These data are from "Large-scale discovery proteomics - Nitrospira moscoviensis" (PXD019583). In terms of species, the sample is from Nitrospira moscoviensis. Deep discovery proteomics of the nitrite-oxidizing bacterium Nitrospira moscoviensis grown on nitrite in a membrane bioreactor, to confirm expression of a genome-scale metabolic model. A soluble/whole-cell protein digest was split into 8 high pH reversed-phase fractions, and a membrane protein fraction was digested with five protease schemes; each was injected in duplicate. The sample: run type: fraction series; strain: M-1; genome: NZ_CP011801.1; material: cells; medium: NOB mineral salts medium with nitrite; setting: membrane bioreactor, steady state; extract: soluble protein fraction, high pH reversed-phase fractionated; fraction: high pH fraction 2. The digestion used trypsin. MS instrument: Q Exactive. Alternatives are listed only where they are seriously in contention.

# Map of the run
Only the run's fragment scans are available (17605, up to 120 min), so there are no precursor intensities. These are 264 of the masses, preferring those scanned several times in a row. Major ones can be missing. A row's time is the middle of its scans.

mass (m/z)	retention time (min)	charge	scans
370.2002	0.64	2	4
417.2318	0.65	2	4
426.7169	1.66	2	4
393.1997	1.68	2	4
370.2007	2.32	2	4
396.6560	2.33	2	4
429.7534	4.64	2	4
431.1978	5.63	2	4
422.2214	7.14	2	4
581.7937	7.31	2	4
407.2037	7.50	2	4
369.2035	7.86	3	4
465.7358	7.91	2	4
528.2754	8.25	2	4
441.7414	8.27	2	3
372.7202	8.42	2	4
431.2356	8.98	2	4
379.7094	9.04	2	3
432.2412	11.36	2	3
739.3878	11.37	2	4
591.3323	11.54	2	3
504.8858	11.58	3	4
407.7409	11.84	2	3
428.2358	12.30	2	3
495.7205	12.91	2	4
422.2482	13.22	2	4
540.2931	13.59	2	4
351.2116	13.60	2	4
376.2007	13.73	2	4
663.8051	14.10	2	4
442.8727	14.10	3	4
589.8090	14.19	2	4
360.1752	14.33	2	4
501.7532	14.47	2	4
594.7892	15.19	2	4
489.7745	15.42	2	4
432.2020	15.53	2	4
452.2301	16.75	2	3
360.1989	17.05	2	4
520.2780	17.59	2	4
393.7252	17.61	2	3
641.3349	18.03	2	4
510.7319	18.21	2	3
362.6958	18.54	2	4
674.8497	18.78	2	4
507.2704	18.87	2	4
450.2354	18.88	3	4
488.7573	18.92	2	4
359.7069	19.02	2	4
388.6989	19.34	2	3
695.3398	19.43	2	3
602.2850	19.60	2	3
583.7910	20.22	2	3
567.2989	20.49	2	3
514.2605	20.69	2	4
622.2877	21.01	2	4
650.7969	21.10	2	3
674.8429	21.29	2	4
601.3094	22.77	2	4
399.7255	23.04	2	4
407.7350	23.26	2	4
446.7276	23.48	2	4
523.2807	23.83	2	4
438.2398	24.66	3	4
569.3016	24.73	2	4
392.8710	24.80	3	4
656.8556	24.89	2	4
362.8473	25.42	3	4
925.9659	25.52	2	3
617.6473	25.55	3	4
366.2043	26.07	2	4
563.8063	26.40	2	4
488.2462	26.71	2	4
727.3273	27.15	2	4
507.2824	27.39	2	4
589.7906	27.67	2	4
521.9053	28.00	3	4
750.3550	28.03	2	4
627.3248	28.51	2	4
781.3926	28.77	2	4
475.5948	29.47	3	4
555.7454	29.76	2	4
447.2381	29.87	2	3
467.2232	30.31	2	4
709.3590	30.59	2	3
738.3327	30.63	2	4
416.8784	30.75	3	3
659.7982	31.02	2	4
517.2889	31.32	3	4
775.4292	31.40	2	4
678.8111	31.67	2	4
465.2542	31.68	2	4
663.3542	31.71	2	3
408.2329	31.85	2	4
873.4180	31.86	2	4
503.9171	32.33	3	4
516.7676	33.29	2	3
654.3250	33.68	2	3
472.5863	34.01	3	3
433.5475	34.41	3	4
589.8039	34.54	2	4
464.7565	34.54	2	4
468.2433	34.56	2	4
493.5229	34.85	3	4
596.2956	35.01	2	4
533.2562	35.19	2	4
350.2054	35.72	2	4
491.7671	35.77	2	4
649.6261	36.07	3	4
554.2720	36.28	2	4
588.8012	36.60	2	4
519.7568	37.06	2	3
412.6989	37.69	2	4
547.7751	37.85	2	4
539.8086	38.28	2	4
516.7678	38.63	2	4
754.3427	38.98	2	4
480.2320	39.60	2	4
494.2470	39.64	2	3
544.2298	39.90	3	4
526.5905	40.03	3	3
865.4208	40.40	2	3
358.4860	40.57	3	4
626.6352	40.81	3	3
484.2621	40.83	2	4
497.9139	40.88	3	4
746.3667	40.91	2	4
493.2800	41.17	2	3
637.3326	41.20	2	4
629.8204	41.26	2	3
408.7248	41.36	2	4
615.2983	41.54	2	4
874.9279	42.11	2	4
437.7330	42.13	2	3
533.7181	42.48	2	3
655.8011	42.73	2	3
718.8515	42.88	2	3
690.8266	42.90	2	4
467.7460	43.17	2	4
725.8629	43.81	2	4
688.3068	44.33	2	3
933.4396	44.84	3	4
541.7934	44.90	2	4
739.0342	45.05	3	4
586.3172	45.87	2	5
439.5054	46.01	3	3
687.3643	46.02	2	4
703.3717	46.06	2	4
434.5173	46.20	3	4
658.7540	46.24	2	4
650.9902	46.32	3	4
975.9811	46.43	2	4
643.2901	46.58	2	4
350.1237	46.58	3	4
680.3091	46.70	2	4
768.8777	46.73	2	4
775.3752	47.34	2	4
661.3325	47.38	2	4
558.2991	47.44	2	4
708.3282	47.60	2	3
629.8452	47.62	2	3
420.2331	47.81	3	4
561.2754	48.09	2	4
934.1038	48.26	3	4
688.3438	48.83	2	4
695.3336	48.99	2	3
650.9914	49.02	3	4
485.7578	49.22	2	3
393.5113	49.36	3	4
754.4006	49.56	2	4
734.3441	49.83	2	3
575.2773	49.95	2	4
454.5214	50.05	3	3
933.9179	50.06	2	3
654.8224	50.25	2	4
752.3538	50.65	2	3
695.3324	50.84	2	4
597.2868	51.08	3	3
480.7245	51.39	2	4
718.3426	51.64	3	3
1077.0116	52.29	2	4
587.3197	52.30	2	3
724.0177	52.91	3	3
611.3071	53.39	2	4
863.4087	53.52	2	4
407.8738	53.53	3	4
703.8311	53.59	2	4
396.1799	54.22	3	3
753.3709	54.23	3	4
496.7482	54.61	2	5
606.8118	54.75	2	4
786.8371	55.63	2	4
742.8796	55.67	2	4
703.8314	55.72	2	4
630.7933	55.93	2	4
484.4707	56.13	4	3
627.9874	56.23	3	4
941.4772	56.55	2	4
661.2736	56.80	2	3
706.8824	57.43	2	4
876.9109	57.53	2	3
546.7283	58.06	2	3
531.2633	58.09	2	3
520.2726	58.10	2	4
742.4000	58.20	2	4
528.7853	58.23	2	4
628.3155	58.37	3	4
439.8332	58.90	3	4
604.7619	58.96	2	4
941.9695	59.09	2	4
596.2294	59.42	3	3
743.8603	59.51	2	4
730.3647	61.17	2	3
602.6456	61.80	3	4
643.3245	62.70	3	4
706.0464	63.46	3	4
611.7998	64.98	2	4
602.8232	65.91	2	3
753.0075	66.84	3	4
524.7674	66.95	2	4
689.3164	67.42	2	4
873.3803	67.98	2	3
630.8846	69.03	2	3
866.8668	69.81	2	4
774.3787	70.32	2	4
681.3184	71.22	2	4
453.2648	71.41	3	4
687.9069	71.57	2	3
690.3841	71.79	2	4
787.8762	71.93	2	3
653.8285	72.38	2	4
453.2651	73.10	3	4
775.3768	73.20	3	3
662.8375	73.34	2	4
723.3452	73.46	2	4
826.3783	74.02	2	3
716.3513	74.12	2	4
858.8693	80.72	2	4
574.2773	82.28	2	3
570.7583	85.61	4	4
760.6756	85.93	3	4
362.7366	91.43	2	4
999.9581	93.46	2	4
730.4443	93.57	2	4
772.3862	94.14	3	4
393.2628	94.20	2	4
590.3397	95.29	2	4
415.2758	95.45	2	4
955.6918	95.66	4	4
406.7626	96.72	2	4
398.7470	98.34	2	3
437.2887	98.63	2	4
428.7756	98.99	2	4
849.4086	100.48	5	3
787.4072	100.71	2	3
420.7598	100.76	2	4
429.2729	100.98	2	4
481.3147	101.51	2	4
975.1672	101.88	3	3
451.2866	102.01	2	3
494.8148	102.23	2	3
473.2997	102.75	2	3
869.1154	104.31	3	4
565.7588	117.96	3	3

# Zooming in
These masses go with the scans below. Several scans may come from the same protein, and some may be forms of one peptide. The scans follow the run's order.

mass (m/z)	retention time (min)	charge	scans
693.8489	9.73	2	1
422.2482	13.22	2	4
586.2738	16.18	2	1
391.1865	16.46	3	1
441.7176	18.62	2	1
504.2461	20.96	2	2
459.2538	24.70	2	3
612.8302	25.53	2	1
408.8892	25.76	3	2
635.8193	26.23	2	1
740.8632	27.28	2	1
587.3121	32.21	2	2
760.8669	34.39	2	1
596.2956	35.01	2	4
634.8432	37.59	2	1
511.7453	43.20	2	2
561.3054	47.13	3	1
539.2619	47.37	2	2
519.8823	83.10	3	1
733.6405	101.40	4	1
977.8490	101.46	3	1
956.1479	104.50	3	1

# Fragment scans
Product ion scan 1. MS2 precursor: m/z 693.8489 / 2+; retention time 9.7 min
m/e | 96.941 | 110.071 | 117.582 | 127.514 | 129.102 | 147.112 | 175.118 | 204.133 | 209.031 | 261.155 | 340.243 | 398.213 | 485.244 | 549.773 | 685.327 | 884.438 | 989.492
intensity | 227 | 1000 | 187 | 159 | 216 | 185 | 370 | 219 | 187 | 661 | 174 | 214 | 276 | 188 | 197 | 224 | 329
Peptide candidates:
- IDRDTSTISHGGK (confidence 0.90)
Labelled peaks:
147.11 → y1
204.13 → y2
261.16 → y3
398.21 → y4
485.24 → y5
989.49 → b9
129.10 → y1-H2O
884.44 → b8-H2O
110.07 → immonium H

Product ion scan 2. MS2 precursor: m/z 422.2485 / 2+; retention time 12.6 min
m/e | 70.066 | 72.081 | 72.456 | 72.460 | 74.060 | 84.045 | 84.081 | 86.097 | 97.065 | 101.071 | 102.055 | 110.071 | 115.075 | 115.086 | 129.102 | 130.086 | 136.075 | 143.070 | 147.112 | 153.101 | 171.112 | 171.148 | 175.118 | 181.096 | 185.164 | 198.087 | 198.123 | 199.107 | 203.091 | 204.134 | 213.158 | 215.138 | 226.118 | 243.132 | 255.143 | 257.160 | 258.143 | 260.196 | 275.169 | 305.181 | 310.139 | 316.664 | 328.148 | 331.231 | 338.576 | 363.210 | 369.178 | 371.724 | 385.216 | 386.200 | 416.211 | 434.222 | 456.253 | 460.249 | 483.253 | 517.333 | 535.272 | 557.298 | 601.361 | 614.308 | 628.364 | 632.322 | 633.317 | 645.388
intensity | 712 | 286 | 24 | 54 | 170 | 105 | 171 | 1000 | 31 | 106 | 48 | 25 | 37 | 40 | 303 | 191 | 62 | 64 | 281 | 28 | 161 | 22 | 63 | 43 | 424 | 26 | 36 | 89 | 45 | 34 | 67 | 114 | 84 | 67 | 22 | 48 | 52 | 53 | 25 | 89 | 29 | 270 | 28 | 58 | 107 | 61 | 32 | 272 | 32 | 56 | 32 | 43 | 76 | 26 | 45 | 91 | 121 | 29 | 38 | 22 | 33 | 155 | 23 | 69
Peptide candidates:
- TPQSVAIK (confidence 0.99)
Labelled peaks:
147.11 → y1
260.20 → y2
331.23 → y3
517.33 → y5
645.39 → y6
371.72 → y7 2+
199.11 → b2
129.10 → y1-H2O
130.09 → y1-NH3
628.36 → y6-NH3
363.21 → y7-NH3 2+
181.10 → b2-H2O
310.14 → b3-NH3
74.06 → a1
171.11 → a2
198.12 → internal PQ-CO
226.12 → internal PQ
258.14 → internal SVA
386.20 → internal QSVA
483.25 → internal PQSVA
70.07 → immonium P
72.08 → immonium V
84.05 → immonium Q-NH3
84.08 → immonium K-NH3
86.10 → immonium L/I
101.07 → immonium Q
Probably mixed in: LVPTETGK, 2+, precursor 422.74. Ions: y2 204.13, b2 213.16, y3 305.18, y4 434.22, y5 535.27, y6 632.32

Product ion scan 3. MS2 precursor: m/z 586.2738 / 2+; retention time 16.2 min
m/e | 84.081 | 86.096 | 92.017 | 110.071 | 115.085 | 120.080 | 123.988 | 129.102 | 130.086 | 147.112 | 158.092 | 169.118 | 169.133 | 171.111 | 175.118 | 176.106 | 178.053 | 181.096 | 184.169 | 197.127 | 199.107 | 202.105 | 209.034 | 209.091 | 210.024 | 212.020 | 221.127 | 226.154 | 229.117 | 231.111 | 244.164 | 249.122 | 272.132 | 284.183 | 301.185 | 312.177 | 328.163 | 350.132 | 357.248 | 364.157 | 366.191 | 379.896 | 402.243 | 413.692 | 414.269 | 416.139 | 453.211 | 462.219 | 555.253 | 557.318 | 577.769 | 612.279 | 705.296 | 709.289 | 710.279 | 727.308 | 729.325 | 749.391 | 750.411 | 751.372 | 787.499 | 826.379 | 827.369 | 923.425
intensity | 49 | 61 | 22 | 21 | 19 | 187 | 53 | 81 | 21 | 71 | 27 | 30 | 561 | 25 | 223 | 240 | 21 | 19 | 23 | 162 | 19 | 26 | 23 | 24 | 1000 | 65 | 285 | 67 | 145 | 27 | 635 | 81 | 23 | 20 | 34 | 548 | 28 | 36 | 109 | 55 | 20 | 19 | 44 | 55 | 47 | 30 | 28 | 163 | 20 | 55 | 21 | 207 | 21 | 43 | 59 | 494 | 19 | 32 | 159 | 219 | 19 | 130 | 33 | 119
Peptide candidates:
- FTPVN(deam)GQDHR (confidence 0.99)
Labelled peaks:
175.12 → y1
312.18 → y2
555.25 → y4
612.28 → y5
727.31 → y6
364.16 → y6 2+
826.38 → y7
413.69 → y7 2+
923.43 → y8
462.22 → y8 2+
249.12 → b2
158.09 → y1-NH3
709.29 → y6-H2O
710.28 → y6-NH3
453.21 → y8-H2O 2+
231.11 → b2-H2O
328.16 → b3-H2O
221.13 → a2
577.77 → p-NH3 2+
416.14 → internal N(deam)GQD
110.07 → immonium H
120.08 → immonium F

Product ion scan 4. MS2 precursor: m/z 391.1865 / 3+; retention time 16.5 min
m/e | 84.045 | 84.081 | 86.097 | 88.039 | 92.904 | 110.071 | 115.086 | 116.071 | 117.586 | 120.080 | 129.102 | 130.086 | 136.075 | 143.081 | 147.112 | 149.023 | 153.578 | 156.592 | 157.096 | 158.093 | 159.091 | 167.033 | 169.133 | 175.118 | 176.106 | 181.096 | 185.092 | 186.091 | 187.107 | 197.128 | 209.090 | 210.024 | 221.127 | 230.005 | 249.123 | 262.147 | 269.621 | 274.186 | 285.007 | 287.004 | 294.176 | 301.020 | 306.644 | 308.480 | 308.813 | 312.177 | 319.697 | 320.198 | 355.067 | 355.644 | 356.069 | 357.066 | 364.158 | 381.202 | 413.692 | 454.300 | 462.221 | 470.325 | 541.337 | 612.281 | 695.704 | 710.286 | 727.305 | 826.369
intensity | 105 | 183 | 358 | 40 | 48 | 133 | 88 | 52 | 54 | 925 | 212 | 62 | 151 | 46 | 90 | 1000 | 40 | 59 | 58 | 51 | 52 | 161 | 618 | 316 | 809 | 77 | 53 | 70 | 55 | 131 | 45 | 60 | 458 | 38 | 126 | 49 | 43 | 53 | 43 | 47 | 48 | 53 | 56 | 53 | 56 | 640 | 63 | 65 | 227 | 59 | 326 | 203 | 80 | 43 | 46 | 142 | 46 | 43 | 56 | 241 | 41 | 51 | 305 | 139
Same neutral mass as scan 3, at another charge and at about the same time. The peaks in common include scan 3's y1, y2, y5, y6, y6 2+, y7, y7 2+ and y8 2+.
Peptide candidates:
- FTPVN(deam)GQDHR (confidence 0.99)
Labelled peaks:
175.12 → y1
312.18 → y2
156.59 → y2 2+
612.28 → y5
306.64 → y5 2+
727.31 → y6
364.16 → y6 2+
826.37 → y7
413.69 → y7 2+
462.22 → y8 2+
308.48 → y8 3+
249.12 → b2
158.09 → y1-NH3
269.62 → y4-NH3 2+
710.29 → y6-NH3
355.64 → y6-NH3 2+
221.13 → a2
84.05 → immonium Q-NH3
88.04 → immonium D
110.07 → immonium H
120.08 → immonium F
308.81 → y8 3+ M+1

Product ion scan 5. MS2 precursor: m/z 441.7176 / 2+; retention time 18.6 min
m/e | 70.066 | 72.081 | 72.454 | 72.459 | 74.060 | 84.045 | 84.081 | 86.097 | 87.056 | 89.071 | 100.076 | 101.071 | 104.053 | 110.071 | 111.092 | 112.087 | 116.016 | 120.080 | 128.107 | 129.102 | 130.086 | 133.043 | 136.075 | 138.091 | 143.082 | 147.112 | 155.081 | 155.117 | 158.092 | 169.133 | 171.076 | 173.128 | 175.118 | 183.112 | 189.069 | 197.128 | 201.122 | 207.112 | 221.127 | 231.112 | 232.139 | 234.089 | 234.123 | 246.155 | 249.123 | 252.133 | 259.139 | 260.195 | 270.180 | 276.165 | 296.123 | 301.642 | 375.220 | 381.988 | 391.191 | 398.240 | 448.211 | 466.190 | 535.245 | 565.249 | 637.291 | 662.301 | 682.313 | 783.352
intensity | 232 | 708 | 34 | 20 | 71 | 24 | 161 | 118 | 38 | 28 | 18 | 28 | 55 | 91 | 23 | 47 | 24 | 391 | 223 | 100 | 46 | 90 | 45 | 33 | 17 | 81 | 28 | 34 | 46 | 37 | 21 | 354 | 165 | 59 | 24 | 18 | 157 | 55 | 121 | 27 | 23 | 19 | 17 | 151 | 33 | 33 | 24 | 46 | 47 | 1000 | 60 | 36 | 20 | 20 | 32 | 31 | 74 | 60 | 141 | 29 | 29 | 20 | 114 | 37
Peptide candidates:
- VTFSGN(deam)TR (confidence 0.99)
Labelled peaks:
175.12 → y1
276.17 → y2
391.19 → y3
448.21 → y4
535.25 → y5
682.31 → y6
783.35 → y7
201.12 → b2
158.09 → y1-NH3
259.14 → y2-NH3
183.11 → b2-H2O
173.13 → a2
221.13 → internal TF-CO
231.11 → internal TF-H2O
249.12 → internal TF
72.08 → immonium V
74.06 → immonium T
112.09 → immonium R-NH3
120.08 → immonium F

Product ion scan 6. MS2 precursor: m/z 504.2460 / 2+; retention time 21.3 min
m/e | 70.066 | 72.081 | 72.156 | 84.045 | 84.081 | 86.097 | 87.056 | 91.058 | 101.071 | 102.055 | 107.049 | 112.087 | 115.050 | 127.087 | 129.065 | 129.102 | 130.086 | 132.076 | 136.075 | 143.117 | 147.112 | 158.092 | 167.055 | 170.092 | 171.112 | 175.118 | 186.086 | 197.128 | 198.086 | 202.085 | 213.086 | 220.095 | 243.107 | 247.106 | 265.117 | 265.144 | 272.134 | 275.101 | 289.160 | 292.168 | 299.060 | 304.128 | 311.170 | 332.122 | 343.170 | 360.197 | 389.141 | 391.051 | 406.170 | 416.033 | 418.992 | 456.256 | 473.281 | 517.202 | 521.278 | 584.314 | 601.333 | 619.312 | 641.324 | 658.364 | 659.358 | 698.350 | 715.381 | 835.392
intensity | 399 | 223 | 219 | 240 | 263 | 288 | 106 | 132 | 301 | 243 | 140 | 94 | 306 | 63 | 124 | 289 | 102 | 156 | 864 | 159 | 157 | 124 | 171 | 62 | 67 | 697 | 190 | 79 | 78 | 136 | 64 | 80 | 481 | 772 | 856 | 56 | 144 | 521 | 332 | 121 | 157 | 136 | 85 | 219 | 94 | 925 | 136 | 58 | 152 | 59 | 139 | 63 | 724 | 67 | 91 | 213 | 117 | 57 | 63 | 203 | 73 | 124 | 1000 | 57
Peptide candidates:
- EYGGQLANR (confidence 0.99)
Labelled peaks:
175.12 → y1
289.16 → y2
360.20 → y3
473.28 → y4
601.33 → y5
658.36 → y6
715.38 → y7
158.09 → y1-NH3
272.13 → y2-NH3
343.17 → y3-NH3
456.26 → y4-NH3
584.31 → y5-NH3
698.35 → y7-NH3
275.10 → b2-H2O
332.12 → b3-H2O
389.14 → b4-H2O
517.20 → b5-H2O
102.06 → a1
265.12 → a2
115.05 → internal GG
186.09 → internal GQ
243.11 → internal GGQ
406.17 → internal YGGQ
84.05 → immonium E-H2O
86.10 → immonium L/I
87.06 → immonium N
101.07 → immonium Q
112.09 → immonium R-NH3
136.08 → immonium Y

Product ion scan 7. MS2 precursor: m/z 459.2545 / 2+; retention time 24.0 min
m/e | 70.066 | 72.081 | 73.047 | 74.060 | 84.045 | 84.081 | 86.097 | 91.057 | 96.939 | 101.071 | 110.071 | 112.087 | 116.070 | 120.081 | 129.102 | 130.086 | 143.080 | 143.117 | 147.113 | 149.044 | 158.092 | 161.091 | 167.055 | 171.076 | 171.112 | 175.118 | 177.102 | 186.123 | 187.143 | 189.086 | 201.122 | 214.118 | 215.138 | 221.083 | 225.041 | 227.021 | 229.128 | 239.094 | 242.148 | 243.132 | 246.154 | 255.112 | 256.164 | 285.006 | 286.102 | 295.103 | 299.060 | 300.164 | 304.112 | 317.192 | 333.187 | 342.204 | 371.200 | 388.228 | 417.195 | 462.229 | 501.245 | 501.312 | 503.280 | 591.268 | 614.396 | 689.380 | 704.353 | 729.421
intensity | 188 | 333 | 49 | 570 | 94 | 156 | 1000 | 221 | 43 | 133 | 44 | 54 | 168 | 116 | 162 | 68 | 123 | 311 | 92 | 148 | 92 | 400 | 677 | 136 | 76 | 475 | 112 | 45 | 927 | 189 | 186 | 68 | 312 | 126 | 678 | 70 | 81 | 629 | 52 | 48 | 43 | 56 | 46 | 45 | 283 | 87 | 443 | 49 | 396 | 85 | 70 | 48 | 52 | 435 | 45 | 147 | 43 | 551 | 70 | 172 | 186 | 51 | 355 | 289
Peptide candidates:
- TSDIIAAAR (confidence 0.99)
Labelled peaks:
175.12 → y1
246.15 → y2
317.19 → y3
388.23 → y4
501.31 → y5
614.40 → y6
729.42 → y7
189.09 → b2
304.11 → b3
417.20 → b4
158.09 → y1-NH3
229.13 → y2-NH3
300.16 → y3-NH3
371.20 → y4-NH3
171.08 → b2-H2O
286.10 → b3-H2O
74.06 → a1
161.09 → a2
214.12 → internal AAA
256.16 → internal IAA
342.20 → internal DII
86.10 → immonium L/I
112.09 → immonium R-NH3

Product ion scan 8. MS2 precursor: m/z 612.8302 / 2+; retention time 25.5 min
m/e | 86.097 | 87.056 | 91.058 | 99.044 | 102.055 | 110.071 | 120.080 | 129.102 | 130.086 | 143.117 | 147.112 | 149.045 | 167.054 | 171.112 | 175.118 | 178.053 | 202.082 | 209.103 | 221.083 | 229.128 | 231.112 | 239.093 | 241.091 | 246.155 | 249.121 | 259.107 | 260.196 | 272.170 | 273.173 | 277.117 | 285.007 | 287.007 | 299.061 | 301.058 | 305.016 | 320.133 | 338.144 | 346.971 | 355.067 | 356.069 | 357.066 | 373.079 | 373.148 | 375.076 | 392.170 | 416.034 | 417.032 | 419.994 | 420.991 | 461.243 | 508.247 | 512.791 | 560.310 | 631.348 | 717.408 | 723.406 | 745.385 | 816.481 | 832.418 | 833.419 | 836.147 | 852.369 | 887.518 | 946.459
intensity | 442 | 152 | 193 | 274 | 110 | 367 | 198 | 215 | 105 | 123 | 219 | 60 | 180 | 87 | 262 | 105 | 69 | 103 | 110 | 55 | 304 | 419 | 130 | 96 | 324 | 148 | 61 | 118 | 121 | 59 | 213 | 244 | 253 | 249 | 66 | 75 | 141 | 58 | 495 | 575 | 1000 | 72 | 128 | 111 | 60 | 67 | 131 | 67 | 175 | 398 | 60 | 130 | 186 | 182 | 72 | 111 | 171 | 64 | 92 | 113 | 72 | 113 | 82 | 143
Peptide candidates:
- EAHAVSGAELIK (confidence 0.99)
Labelled peaks:
147.11 → y1
260.20 → y2
717.41 → y7
816.48 → y8
887.52 → y9
512.79 → y10 2+
338.14 → b3
508.25 → b5
129.10 → y1-H2O
130.09 → y1-NH3
320.13 → b3-H2O
102.06 → a1
86.10 → immonium L/I
110.07 → immonium H

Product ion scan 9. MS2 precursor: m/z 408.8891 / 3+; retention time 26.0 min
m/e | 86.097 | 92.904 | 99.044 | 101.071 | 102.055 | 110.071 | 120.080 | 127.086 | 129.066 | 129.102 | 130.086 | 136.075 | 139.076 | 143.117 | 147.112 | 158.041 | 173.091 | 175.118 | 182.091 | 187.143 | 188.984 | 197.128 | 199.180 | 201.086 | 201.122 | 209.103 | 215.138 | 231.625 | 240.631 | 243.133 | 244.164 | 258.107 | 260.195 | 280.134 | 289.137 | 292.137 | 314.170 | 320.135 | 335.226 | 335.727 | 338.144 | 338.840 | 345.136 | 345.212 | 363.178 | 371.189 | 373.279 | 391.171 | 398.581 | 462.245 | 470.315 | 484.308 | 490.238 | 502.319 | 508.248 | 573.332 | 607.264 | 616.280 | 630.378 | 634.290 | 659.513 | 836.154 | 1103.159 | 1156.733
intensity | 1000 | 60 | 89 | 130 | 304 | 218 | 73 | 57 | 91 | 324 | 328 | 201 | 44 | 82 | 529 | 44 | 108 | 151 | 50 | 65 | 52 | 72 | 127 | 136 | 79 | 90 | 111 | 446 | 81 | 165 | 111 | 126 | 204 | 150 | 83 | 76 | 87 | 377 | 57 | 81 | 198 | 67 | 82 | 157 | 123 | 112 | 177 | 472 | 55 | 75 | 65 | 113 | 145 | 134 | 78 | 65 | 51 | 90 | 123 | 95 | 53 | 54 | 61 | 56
Same neutral mass as scan 8, at another charge and at about the same time. Recurring here: scan 8's b3, b5, y1 and y2.
Peptide candidates:
- EAHAVSGAELIK (confidence 0.99)
Labelled peaks:
147.11 → y1
260.20 → y2
373.28 → y3
187.14 → y3 2+
502.32 → y4
630.38 → y6
201.09 → b2
338.14 → b3
508.25 → b5
129.10 → y1-H2O
130.09 → y1-NH3
484.31 → y4-H2O
320.14 → b3-H2O
391.17 → b4-H2O
490.24 → b5-H2O
289.14 → b6-H2O 2+
634.29 → b7-H2O
102.06 → a1
173.09 → a2
101.07 → internal GA-CO
129.07 → internal GA
209.10 → internal AH
215.14 → internal EL-CO
243.13 → internal EL
258.11 → internal GAE
314.17 → internal AEL
345.14 → internal SGAE
371.19 → internal GAEL
86.10 → immonium L/I
110.07 → immonium H

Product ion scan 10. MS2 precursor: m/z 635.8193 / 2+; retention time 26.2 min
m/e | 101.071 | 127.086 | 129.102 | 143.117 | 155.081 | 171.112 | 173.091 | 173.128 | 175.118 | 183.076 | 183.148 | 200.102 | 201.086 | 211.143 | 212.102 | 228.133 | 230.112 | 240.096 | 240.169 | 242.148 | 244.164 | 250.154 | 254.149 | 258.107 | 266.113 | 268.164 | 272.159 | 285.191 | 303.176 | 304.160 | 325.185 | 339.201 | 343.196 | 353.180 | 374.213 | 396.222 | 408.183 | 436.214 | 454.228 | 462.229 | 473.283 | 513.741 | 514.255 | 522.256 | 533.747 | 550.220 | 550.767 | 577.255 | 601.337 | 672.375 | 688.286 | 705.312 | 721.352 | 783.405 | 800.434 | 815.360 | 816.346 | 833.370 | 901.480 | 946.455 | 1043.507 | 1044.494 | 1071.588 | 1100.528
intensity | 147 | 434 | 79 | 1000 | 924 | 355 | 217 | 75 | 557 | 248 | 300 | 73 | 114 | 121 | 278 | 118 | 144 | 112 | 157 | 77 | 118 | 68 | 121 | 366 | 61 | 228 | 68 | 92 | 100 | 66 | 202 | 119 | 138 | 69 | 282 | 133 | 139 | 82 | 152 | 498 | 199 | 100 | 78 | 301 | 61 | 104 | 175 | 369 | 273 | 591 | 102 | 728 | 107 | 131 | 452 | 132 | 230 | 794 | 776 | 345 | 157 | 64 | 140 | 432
Peptide candidates:
- AVGPLQQDSAER (confidence 0.99)
Labelled peaks:
175.12 → y1
304.16 → y2
462.23 → y4
577.26 → y5
705.31 → y6
833.37 → y7
946.46 → y8
1043.51 → y9
522.26 → y9 2+
1100.53 → y10
550.77 → y10 2+
171.11 → b2
228.13 → b3
325.19 → b4
688.29 → y6-NH3
815.36 → y7-H2O
816.35 → y7-NH3
408.18 → y7-H2O 2+
513.74 → y9-NH3 2+
143.12 → a2
127.09 → internal GP-CO
155.08 → internal GP
183.15 → internal PL-CO
211.14 → internal PL
242.15 → internal LQ
254.15 → internal VGP
268.16 → internal GPL
339.20 → internal PLQ
396.22 → internal GPLQ
101.07 → immonium Q
Probably mixed in: EAGLTQAQVAQR, 2+, precursor 636.33. Ions: b2 201.09, b3 258.11, y2 303.18, y3 374.21, y4 473.28, y5 601.34, y6 672.38, y7 800.43, y8 901.48, y10 1071.59

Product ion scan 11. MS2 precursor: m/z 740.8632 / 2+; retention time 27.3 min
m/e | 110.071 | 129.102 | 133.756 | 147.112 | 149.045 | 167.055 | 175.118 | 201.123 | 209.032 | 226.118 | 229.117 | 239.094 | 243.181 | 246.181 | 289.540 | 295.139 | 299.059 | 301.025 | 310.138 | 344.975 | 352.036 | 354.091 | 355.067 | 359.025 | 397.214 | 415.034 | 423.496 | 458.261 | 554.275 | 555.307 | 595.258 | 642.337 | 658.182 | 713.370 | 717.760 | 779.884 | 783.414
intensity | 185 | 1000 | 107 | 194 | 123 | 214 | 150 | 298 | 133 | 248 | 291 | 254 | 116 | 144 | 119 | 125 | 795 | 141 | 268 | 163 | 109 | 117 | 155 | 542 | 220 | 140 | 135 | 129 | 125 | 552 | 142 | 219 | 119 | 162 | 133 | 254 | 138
Peptide candidates: unknown

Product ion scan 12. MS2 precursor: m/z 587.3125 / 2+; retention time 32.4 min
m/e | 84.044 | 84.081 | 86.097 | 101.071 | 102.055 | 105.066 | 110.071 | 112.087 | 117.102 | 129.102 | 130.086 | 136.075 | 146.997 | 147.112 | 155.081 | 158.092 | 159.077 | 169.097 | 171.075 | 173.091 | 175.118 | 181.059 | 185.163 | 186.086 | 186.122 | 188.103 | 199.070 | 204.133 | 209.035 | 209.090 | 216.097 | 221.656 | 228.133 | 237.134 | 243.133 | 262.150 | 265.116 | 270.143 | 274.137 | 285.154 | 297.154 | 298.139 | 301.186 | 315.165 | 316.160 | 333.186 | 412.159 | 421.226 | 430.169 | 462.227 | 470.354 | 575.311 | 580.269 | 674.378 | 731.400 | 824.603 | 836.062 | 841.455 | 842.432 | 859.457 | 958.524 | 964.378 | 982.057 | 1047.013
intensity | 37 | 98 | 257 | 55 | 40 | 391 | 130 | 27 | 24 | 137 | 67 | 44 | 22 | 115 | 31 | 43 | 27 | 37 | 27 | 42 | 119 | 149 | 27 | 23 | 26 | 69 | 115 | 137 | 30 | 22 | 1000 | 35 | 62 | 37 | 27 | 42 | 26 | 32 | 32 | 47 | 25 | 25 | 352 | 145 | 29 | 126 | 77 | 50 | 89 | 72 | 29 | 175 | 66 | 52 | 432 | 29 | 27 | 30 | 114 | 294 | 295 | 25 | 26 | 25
Peptide candidates:
- SQVQGVLEASR (confidence 0.99)
Labelled peaks:
175.12 → y1
262.15 → y2
333.19 → y3
462.23 → y4
575.31 → y5
674.38 → y6
731.40 → y7
859.46 → y8
958.52 → y9
216.10 → b2
315.17 → b3
158.09 → y1-NH3
316.16 → y3-NH3
841.46 → y8-H2O
842.43 → y8-NH3
421.23 → y8-H2O 2+
199.07 → b2-NH3
297.15 → b3-H2O
298.14 → b3-NH3
188.10 → a2
159.08 → internal AS
186.09 → internal QG
228.13 → internal QV
243.13 → internal LE
285.15 → internal VQG
84.04 → immonium E-H2O
86.10 → immonium L/I
101.07 → immonium Q
102.06 → immonium E
112.09 → immonium R-NH3

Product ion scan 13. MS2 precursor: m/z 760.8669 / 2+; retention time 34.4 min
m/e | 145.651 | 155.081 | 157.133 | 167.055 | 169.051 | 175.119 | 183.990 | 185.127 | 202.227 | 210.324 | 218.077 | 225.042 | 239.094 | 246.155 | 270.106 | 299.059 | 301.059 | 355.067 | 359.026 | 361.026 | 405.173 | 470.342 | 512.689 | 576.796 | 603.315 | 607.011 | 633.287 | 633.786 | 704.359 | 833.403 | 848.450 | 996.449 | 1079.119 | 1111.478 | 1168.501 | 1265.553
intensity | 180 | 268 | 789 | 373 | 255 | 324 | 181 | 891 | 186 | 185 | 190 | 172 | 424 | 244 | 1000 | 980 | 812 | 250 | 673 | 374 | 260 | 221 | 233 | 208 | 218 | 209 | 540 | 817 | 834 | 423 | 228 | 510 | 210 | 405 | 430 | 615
Peptide candidates:
- ALAPGDYETTQQAR (confidence 0.99)
Labelled peaks:
175.12 → y1
246.16 → y2
603.32 → y5
704.36 → y6
833.40 → y7
996.45 → y8
1111.48 → y9
1168.50 → y10
1265.55 → y11
633.29 → y11 2+
185.13 → b2
157.13 → a2
270.11 → internal PGD
633.79 → y11 2+ M+1

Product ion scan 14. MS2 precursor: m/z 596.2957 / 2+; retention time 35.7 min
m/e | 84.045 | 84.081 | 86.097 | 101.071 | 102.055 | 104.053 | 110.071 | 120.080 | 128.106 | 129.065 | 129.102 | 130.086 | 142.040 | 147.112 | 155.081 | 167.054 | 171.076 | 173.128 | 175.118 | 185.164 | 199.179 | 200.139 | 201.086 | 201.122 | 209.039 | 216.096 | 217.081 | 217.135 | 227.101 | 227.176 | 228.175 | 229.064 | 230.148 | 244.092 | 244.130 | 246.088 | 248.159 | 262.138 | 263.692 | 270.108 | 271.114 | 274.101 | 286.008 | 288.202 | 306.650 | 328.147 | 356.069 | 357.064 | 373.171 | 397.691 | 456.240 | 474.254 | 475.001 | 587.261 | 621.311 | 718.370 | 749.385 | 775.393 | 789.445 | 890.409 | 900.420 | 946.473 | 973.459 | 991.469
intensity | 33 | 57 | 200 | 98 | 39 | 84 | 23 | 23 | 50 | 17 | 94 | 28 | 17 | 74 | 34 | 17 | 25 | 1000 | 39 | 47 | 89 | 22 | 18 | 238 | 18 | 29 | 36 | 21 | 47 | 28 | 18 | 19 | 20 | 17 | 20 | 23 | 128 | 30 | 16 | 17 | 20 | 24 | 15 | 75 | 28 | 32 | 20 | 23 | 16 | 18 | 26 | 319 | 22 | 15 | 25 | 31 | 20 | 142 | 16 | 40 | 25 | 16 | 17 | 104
Peptide candidates:
- TVTDGPFPETK (confidence 0.99)
Labelled peaks:
147.11 → y1
248.16 → y2
474.25 → y4
718.37 → y6
775.39 → y7
991.47 → y9
201.12 → b2
129.10 → y1-H2O
130.09 → y1-NH3
230.15 → y2-H2O
456.24 → y4-H2O
973.46 → y9-H2O
173.13 → a2
155.08 → internal GP
217.08 → internal TD
227.10 → internal PE
270.11 → internal DGP
274.10 → internal TDG
328.15 → internal PET
373.17 → internal VTDG
84.05 → immonium E-H2O
84.08 → immonium K-NH3
102.06 → immonium E
120.08 → immonium F

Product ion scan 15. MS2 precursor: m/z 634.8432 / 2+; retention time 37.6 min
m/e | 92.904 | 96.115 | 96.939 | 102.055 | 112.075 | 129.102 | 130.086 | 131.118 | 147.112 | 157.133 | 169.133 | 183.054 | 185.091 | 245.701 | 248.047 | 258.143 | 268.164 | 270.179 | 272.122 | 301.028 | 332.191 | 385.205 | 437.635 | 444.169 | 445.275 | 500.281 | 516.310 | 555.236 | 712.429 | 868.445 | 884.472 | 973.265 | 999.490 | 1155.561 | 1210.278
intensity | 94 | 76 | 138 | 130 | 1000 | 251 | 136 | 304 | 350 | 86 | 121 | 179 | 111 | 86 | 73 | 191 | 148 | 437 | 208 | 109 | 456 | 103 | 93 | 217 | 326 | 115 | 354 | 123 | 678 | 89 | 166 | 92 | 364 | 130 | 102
Peptide candidates:
- AEALLHETGLSK (confidence 0.90)
Labelled peaks:
147.11 → y1
884.47 → y8
272.12 → b3
385.21 → b4
129.10 → y1-H2O
130.09 → y1-NH3
102.06 → immonium E

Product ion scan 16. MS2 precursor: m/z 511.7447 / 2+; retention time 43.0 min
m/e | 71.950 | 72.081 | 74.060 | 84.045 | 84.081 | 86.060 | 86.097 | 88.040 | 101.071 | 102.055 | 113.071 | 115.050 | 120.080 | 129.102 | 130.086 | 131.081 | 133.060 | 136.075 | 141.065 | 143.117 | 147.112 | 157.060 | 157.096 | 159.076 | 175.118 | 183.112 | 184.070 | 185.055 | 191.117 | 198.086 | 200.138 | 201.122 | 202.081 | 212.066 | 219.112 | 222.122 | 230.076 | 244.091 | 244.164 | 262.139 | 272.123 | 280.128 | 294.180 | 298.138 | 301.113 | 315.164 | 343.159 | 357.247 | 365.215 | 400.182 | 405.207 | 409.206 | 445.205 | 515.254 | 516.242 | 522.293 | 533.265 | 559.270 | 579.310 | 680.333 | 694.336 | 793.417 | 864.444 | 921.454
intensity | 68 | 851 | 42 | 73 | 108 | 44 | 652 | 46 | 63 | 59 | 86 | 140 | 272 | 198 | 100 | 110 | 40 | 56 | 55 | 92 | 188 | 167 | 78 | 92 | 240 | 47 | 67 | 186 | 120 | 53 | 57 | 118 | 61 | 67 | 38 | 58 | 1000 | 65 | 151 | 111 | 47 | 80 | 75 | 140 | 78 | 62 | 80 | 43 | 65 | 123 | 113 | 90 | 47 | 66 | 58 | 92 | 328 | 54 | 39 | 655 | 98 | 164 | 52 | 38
Peptide candidates:
- NN(deam)IFQTER (confidence 0.55)
- N(deam)NIFQTER (confidence 0.45)
The site of the modification is ambiguous.
Labelled peaks under the best match:
175.12 → y1
405.21 → y3
533.27 → y4
680.33 → y5
793.42 → y6
230.08 → b2
343.16 → b3
515.25 → y4-H2O
516.24 → y4-NH3
212.07 → b2-H2O
202.08 → a2
315.16 → a3
74.06 → immonium T
84.05 → immonium E-H2O
86.10 → immonium L/I
101.07 → immonium Q
102.06 → immonium E
120.08 → immonium F

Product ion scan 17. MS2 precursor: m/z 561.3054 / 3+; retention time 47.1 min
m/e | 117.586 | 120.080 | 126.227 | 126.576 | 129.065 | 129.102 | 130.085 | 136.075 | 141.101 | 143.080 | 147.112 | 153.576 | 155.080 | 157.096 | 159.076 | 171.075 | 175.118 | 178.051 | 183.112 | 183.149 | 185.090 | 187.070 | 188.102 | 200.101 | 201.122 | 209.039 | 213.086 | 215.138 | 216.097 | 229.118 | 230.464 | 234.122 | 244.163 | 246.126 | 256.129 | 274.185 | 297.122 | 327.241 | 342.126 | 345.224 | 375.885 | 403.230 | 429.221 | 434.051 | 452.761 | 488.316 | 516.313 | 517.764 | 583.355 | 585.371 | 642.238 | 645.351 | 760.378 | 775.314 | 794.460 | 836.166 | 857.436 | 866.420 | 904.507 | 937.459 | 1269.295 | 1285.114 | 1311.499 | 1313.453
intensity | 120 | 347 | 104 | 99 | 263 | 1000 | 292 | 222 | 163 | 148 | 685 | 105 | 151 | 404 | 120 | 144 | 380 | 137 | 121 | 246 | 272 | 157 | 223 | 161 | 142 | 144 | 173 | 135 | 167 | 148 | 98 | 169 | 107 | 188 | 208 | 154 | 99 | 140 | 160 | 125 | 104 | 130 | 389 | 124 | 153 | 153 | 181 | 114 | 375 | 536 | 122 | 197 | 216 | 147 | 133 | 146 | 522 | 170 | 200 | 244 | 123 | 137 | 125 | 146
Peptide candidates:
- KVVAQGLEPDEIEVR (confidence 0.99)
Labelled peaks:
175.12 → y1
274.19 → y2
403.23 → y3
516.31 → y4
645.35 → y5
760.38 → y6
857.44 → y7
429.22 → y7 2+
327.24 → b3
583.36 → b6
452.76 → b9-H2O 2+

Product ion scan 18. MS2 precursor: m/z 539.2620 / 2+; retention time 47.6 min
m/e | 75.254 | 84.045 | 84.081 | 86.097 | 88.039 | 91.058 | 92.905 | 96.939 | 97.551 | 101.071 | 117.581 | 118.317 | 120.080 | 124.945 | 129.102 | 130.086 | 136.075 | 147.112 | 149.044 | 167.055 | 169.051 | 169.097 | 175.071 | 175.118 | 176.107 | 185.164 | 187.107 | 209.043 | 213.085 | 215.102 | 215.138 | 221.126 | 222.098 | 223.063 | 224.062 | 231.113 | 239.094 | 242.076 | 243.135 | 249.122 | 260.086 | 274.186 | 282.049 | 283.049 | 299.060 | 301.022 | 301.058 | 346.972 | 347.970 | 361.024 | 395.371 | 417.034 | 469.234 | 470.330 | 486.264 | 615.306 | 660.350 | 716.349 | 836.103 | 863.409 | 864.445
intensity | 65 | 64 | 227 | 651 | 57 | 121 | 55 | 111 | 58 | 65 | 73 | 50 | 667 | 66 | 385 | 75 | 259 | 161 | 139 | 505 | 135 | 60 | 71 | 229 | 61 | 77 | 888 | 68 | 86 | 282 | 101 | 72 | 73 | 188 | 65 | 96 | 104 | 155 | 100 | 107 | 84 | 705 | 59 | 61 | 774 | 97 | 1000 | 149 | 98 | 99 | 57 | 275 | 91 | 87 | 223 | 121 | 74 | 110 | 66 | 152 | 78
Peptide candidates:
- DVFTEPDVR (confidence 0.99)
Labelled peaks:
175.12 → y1
274.19 → y2
486.26 → y4
615.31 → y5
716.35 → y6
215.10 → b2
469.23 → y4-NH3
88.04 → a1
187.11 → a2
84.05 → immonium E-H2O
120.08 → immonium F

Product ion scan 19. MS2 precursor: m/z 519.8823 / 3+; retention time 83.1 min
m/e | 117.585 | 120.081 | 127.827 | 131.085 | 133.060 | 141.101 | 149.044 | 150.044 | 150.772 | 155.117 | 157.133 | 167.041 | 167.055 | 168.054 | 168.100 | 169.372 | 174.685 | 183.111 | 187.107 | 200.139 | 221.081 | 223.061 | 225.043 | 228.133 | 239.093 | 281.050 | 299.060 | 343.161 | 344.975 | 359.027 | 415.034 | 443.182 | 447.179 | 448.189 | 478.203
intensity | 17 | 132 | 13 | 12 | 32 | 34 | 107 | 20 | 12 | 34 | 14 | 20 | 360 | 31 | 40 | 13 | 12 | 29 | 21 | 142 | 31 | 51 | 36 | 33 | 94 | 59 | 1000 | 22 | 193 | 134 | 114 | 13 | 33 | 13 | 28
Peptide candidates: not identified

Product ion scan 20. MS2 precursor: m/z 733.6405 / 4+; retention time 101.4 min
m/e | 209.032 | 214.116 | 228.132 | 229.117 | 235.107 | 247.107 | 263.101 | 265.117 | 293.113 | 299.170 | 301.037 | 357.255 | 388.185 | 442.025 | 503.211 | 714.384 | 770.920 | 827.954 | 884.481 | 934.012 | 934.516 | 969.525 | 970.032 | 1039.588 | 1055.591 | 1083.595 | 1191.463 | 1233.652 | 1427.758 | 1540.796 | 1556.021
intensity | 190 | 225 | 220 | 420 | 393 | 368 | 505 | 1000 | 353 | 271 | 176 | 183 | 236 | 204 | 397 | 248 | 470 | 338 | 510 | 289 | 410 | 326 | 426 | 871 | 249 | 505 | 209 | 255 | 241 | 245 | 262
Peptide candidates:
- EYIDFVGGIAVNILGHGHPDLVQAIQR (confidence 0.90)
Labelled peaks:
1039.59 → y9
1233.65 → y11
1427.76 → y13
714.38 → y13 2+
770.92 → y14 2+
884.48 → y16 2+
934.01 → y17 2+
969.53 → y18 2+
293.11 → b2
388.19 → b3-H2O
503.21 → b4-H2O
265.12 → a2
228.13 → internal NI
229.12 → internal ID
235.11 → internal DF-CO
263.10 → internal DF
299.17 → internal VQA
934.52 → y17 2+ M+1
970.03 → y18 2+ M+1

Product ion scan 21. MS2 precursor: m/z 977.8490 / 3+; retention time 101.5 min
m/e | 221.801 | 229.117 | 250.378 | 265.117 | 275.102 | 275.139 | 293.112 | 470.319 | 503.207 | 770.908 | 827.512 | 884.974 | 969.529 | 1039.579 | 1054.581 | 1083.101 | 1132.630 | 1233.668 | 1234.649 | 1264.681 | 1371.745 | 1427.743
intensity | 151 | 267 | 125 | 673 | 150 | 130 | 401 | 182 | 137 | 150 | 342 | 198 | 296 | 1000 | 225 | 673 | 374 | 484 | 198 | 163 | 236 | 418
Same neutral mass as scan 20, in a different charge state and at about the same time. The peaks in common include scan 20's b2, y9, y11, y13, y14 2+ and y18 2+.
Peptide candidates:
- EYIDFVGGIAVNILGHGHPDLVQAIQR (confidence 0.90)
Labelled peaks:
827.51 → y7
1039.58 → y9
1233.67 → y11
1427.74 → y13
770.91 → y14 2+
969.53 → y18 2+
1054.58 → y20 2+
1083.10 → y21 2+
1132.63 → y22 2+
293.11 → b2
275.10 → b2-H2O
503.21 → b4-H2O
265.12 → a2
229.12 → internal ID

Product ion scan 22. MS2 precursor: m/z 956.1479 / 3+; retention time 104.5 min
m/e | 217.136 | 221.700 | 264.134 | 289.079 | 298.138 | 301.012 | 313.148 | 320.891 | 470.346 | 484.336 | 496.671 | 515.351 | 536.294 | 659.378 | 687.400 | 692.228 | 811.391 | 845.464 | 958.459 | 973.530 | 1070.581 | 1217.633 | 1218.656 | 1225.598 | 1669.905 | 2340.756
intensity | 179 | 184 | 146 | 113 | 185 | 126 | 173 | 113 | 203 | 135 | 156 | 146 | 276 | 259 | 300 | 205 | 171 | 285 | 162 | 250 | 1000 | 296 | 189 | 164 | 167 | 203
Peptide candidates:
- LMTTLVQGMEMDLSVFPGASAGDLAALK (confidence 0.90)
Labelled peaks:
515.35 → y5
687.40 → y7
845.46 → y9
973.53 → y11
1070.58 → y12
1217.63 → y13
659.38 → b6
958.46 → b9-NH3
217.14 → a2
313.15 → internal PGAS

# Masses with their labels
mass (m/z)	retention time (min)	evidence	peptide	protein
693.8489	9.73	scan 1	IDRDTSTISHGGK	Alpha,alpha-trehalose-phosphate synthase (UDP-forming) (A0A0K2GE99)
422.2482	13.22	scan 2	TPQSVAIK	Uncharacterized protein (A0A0K2GCG4)
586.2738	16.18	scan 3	FTPVN(deam)GQDHR	Putative 2,5-diketo-D-gluconic acid reductase (A0A0K2GC65)
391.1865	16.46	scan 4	FTPVN(deam)GQDHR	Putative 2,5-diketo-D-gluconic acid reductase (A0A0K2GC65)
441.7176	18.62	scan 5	VTFSGN(deam)TR	YCII-related domain-containing protein (A0A0K2G7D6)
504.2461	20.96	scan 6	EYGGQLANR	sdhA
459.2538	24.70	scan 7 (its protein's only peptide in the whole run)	TSDIIAAAR	bkdAB (rests on one peptide)
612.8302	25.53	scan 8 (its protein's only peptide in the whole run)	EAHAVSGAELIK	Pentapeptide repeat-containing protein (A0A0K2G9W8) (rests on one peptide)
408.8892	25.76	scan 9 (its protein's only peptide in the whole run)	EAHAVSGAELIK	Pentapeptide repeat-containing protein (A0A0K2G9W8) (rests on one peptide)
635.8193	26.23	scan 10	AVGPLQQDSAER	Farnesyl-diphosphate farnesyltransferase (A0A0K2G9E9)
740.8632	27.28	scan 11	not assigned	-
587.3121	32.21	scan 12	SQVQGVLEASR	ileS
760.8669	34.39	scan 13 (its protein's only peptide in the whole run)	ALAPGDYETTQQAR	Putative ABC transporter, permease component (A0A0K2G8X3) (rests on one peptide)
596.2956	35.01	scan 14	TVTDGPFPETK	YCII-related domain-containing protein (A0A0K2G7D6)
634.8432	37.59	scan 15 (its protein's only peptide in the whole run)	AEALLHETGLSK	Oxygen sensor histidine kinase NreB (A0A0K2GES5) (rests on one peptide)
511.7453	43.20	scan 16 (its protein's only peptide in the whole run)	NN(deam)IFQTER (site uncertain)	Cupin type-2 domain-containing protein (A0A0K2GFA1) (rests on one peptide)
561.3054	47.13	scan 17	KVVAQGLEPDEIEVR	CBS domain-containing protein (A0A0K2GI67)
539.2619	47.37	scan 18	DVFTEPDVR	Putative 2,5-diketo-D-gluconic acid reductase (A0A0K2GC65)
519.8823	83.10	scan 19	not assigned	-
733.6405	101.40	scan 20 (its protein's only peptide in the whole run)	EYIDFVGGIAVNILGHGHPDLVQAIQR	argD (rests on one peptide)
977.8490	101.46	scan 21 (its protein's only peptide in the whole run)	EYIDFVGGIAVNILGHGHPDLVQAIQR	argD (rests on one peptide)
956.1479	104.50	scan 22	LMTTLVQGMEMDLSVFPGASAGDLAALK	Farnesyl-diphosphate farnesyltransferase (A0A0K2G9E9)

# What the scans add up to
- Scans 3, 4 and 18: 2 peptides of Putative 2,5-diketo-D-gluconic acid reductase (NITMOv2_2022, A0A0K2GC65). These scans cover residues 77-86 and 212-220 of its 279 residues.
- Scans 5 and 14: 2 peptides of YCII-related domain-containing protein (NITMOv2_0432, A0A0K2G7D6). These scans cover residues 55-73 of its 143 residues.
- Scans 10 and 22: 2 peptides of Farnesyl-diphosphate farnesyltransferase (NITMOv2_1134, A0A0K2G9E9). These scans cover residues 94-105 and 132-159 of its 352 residues.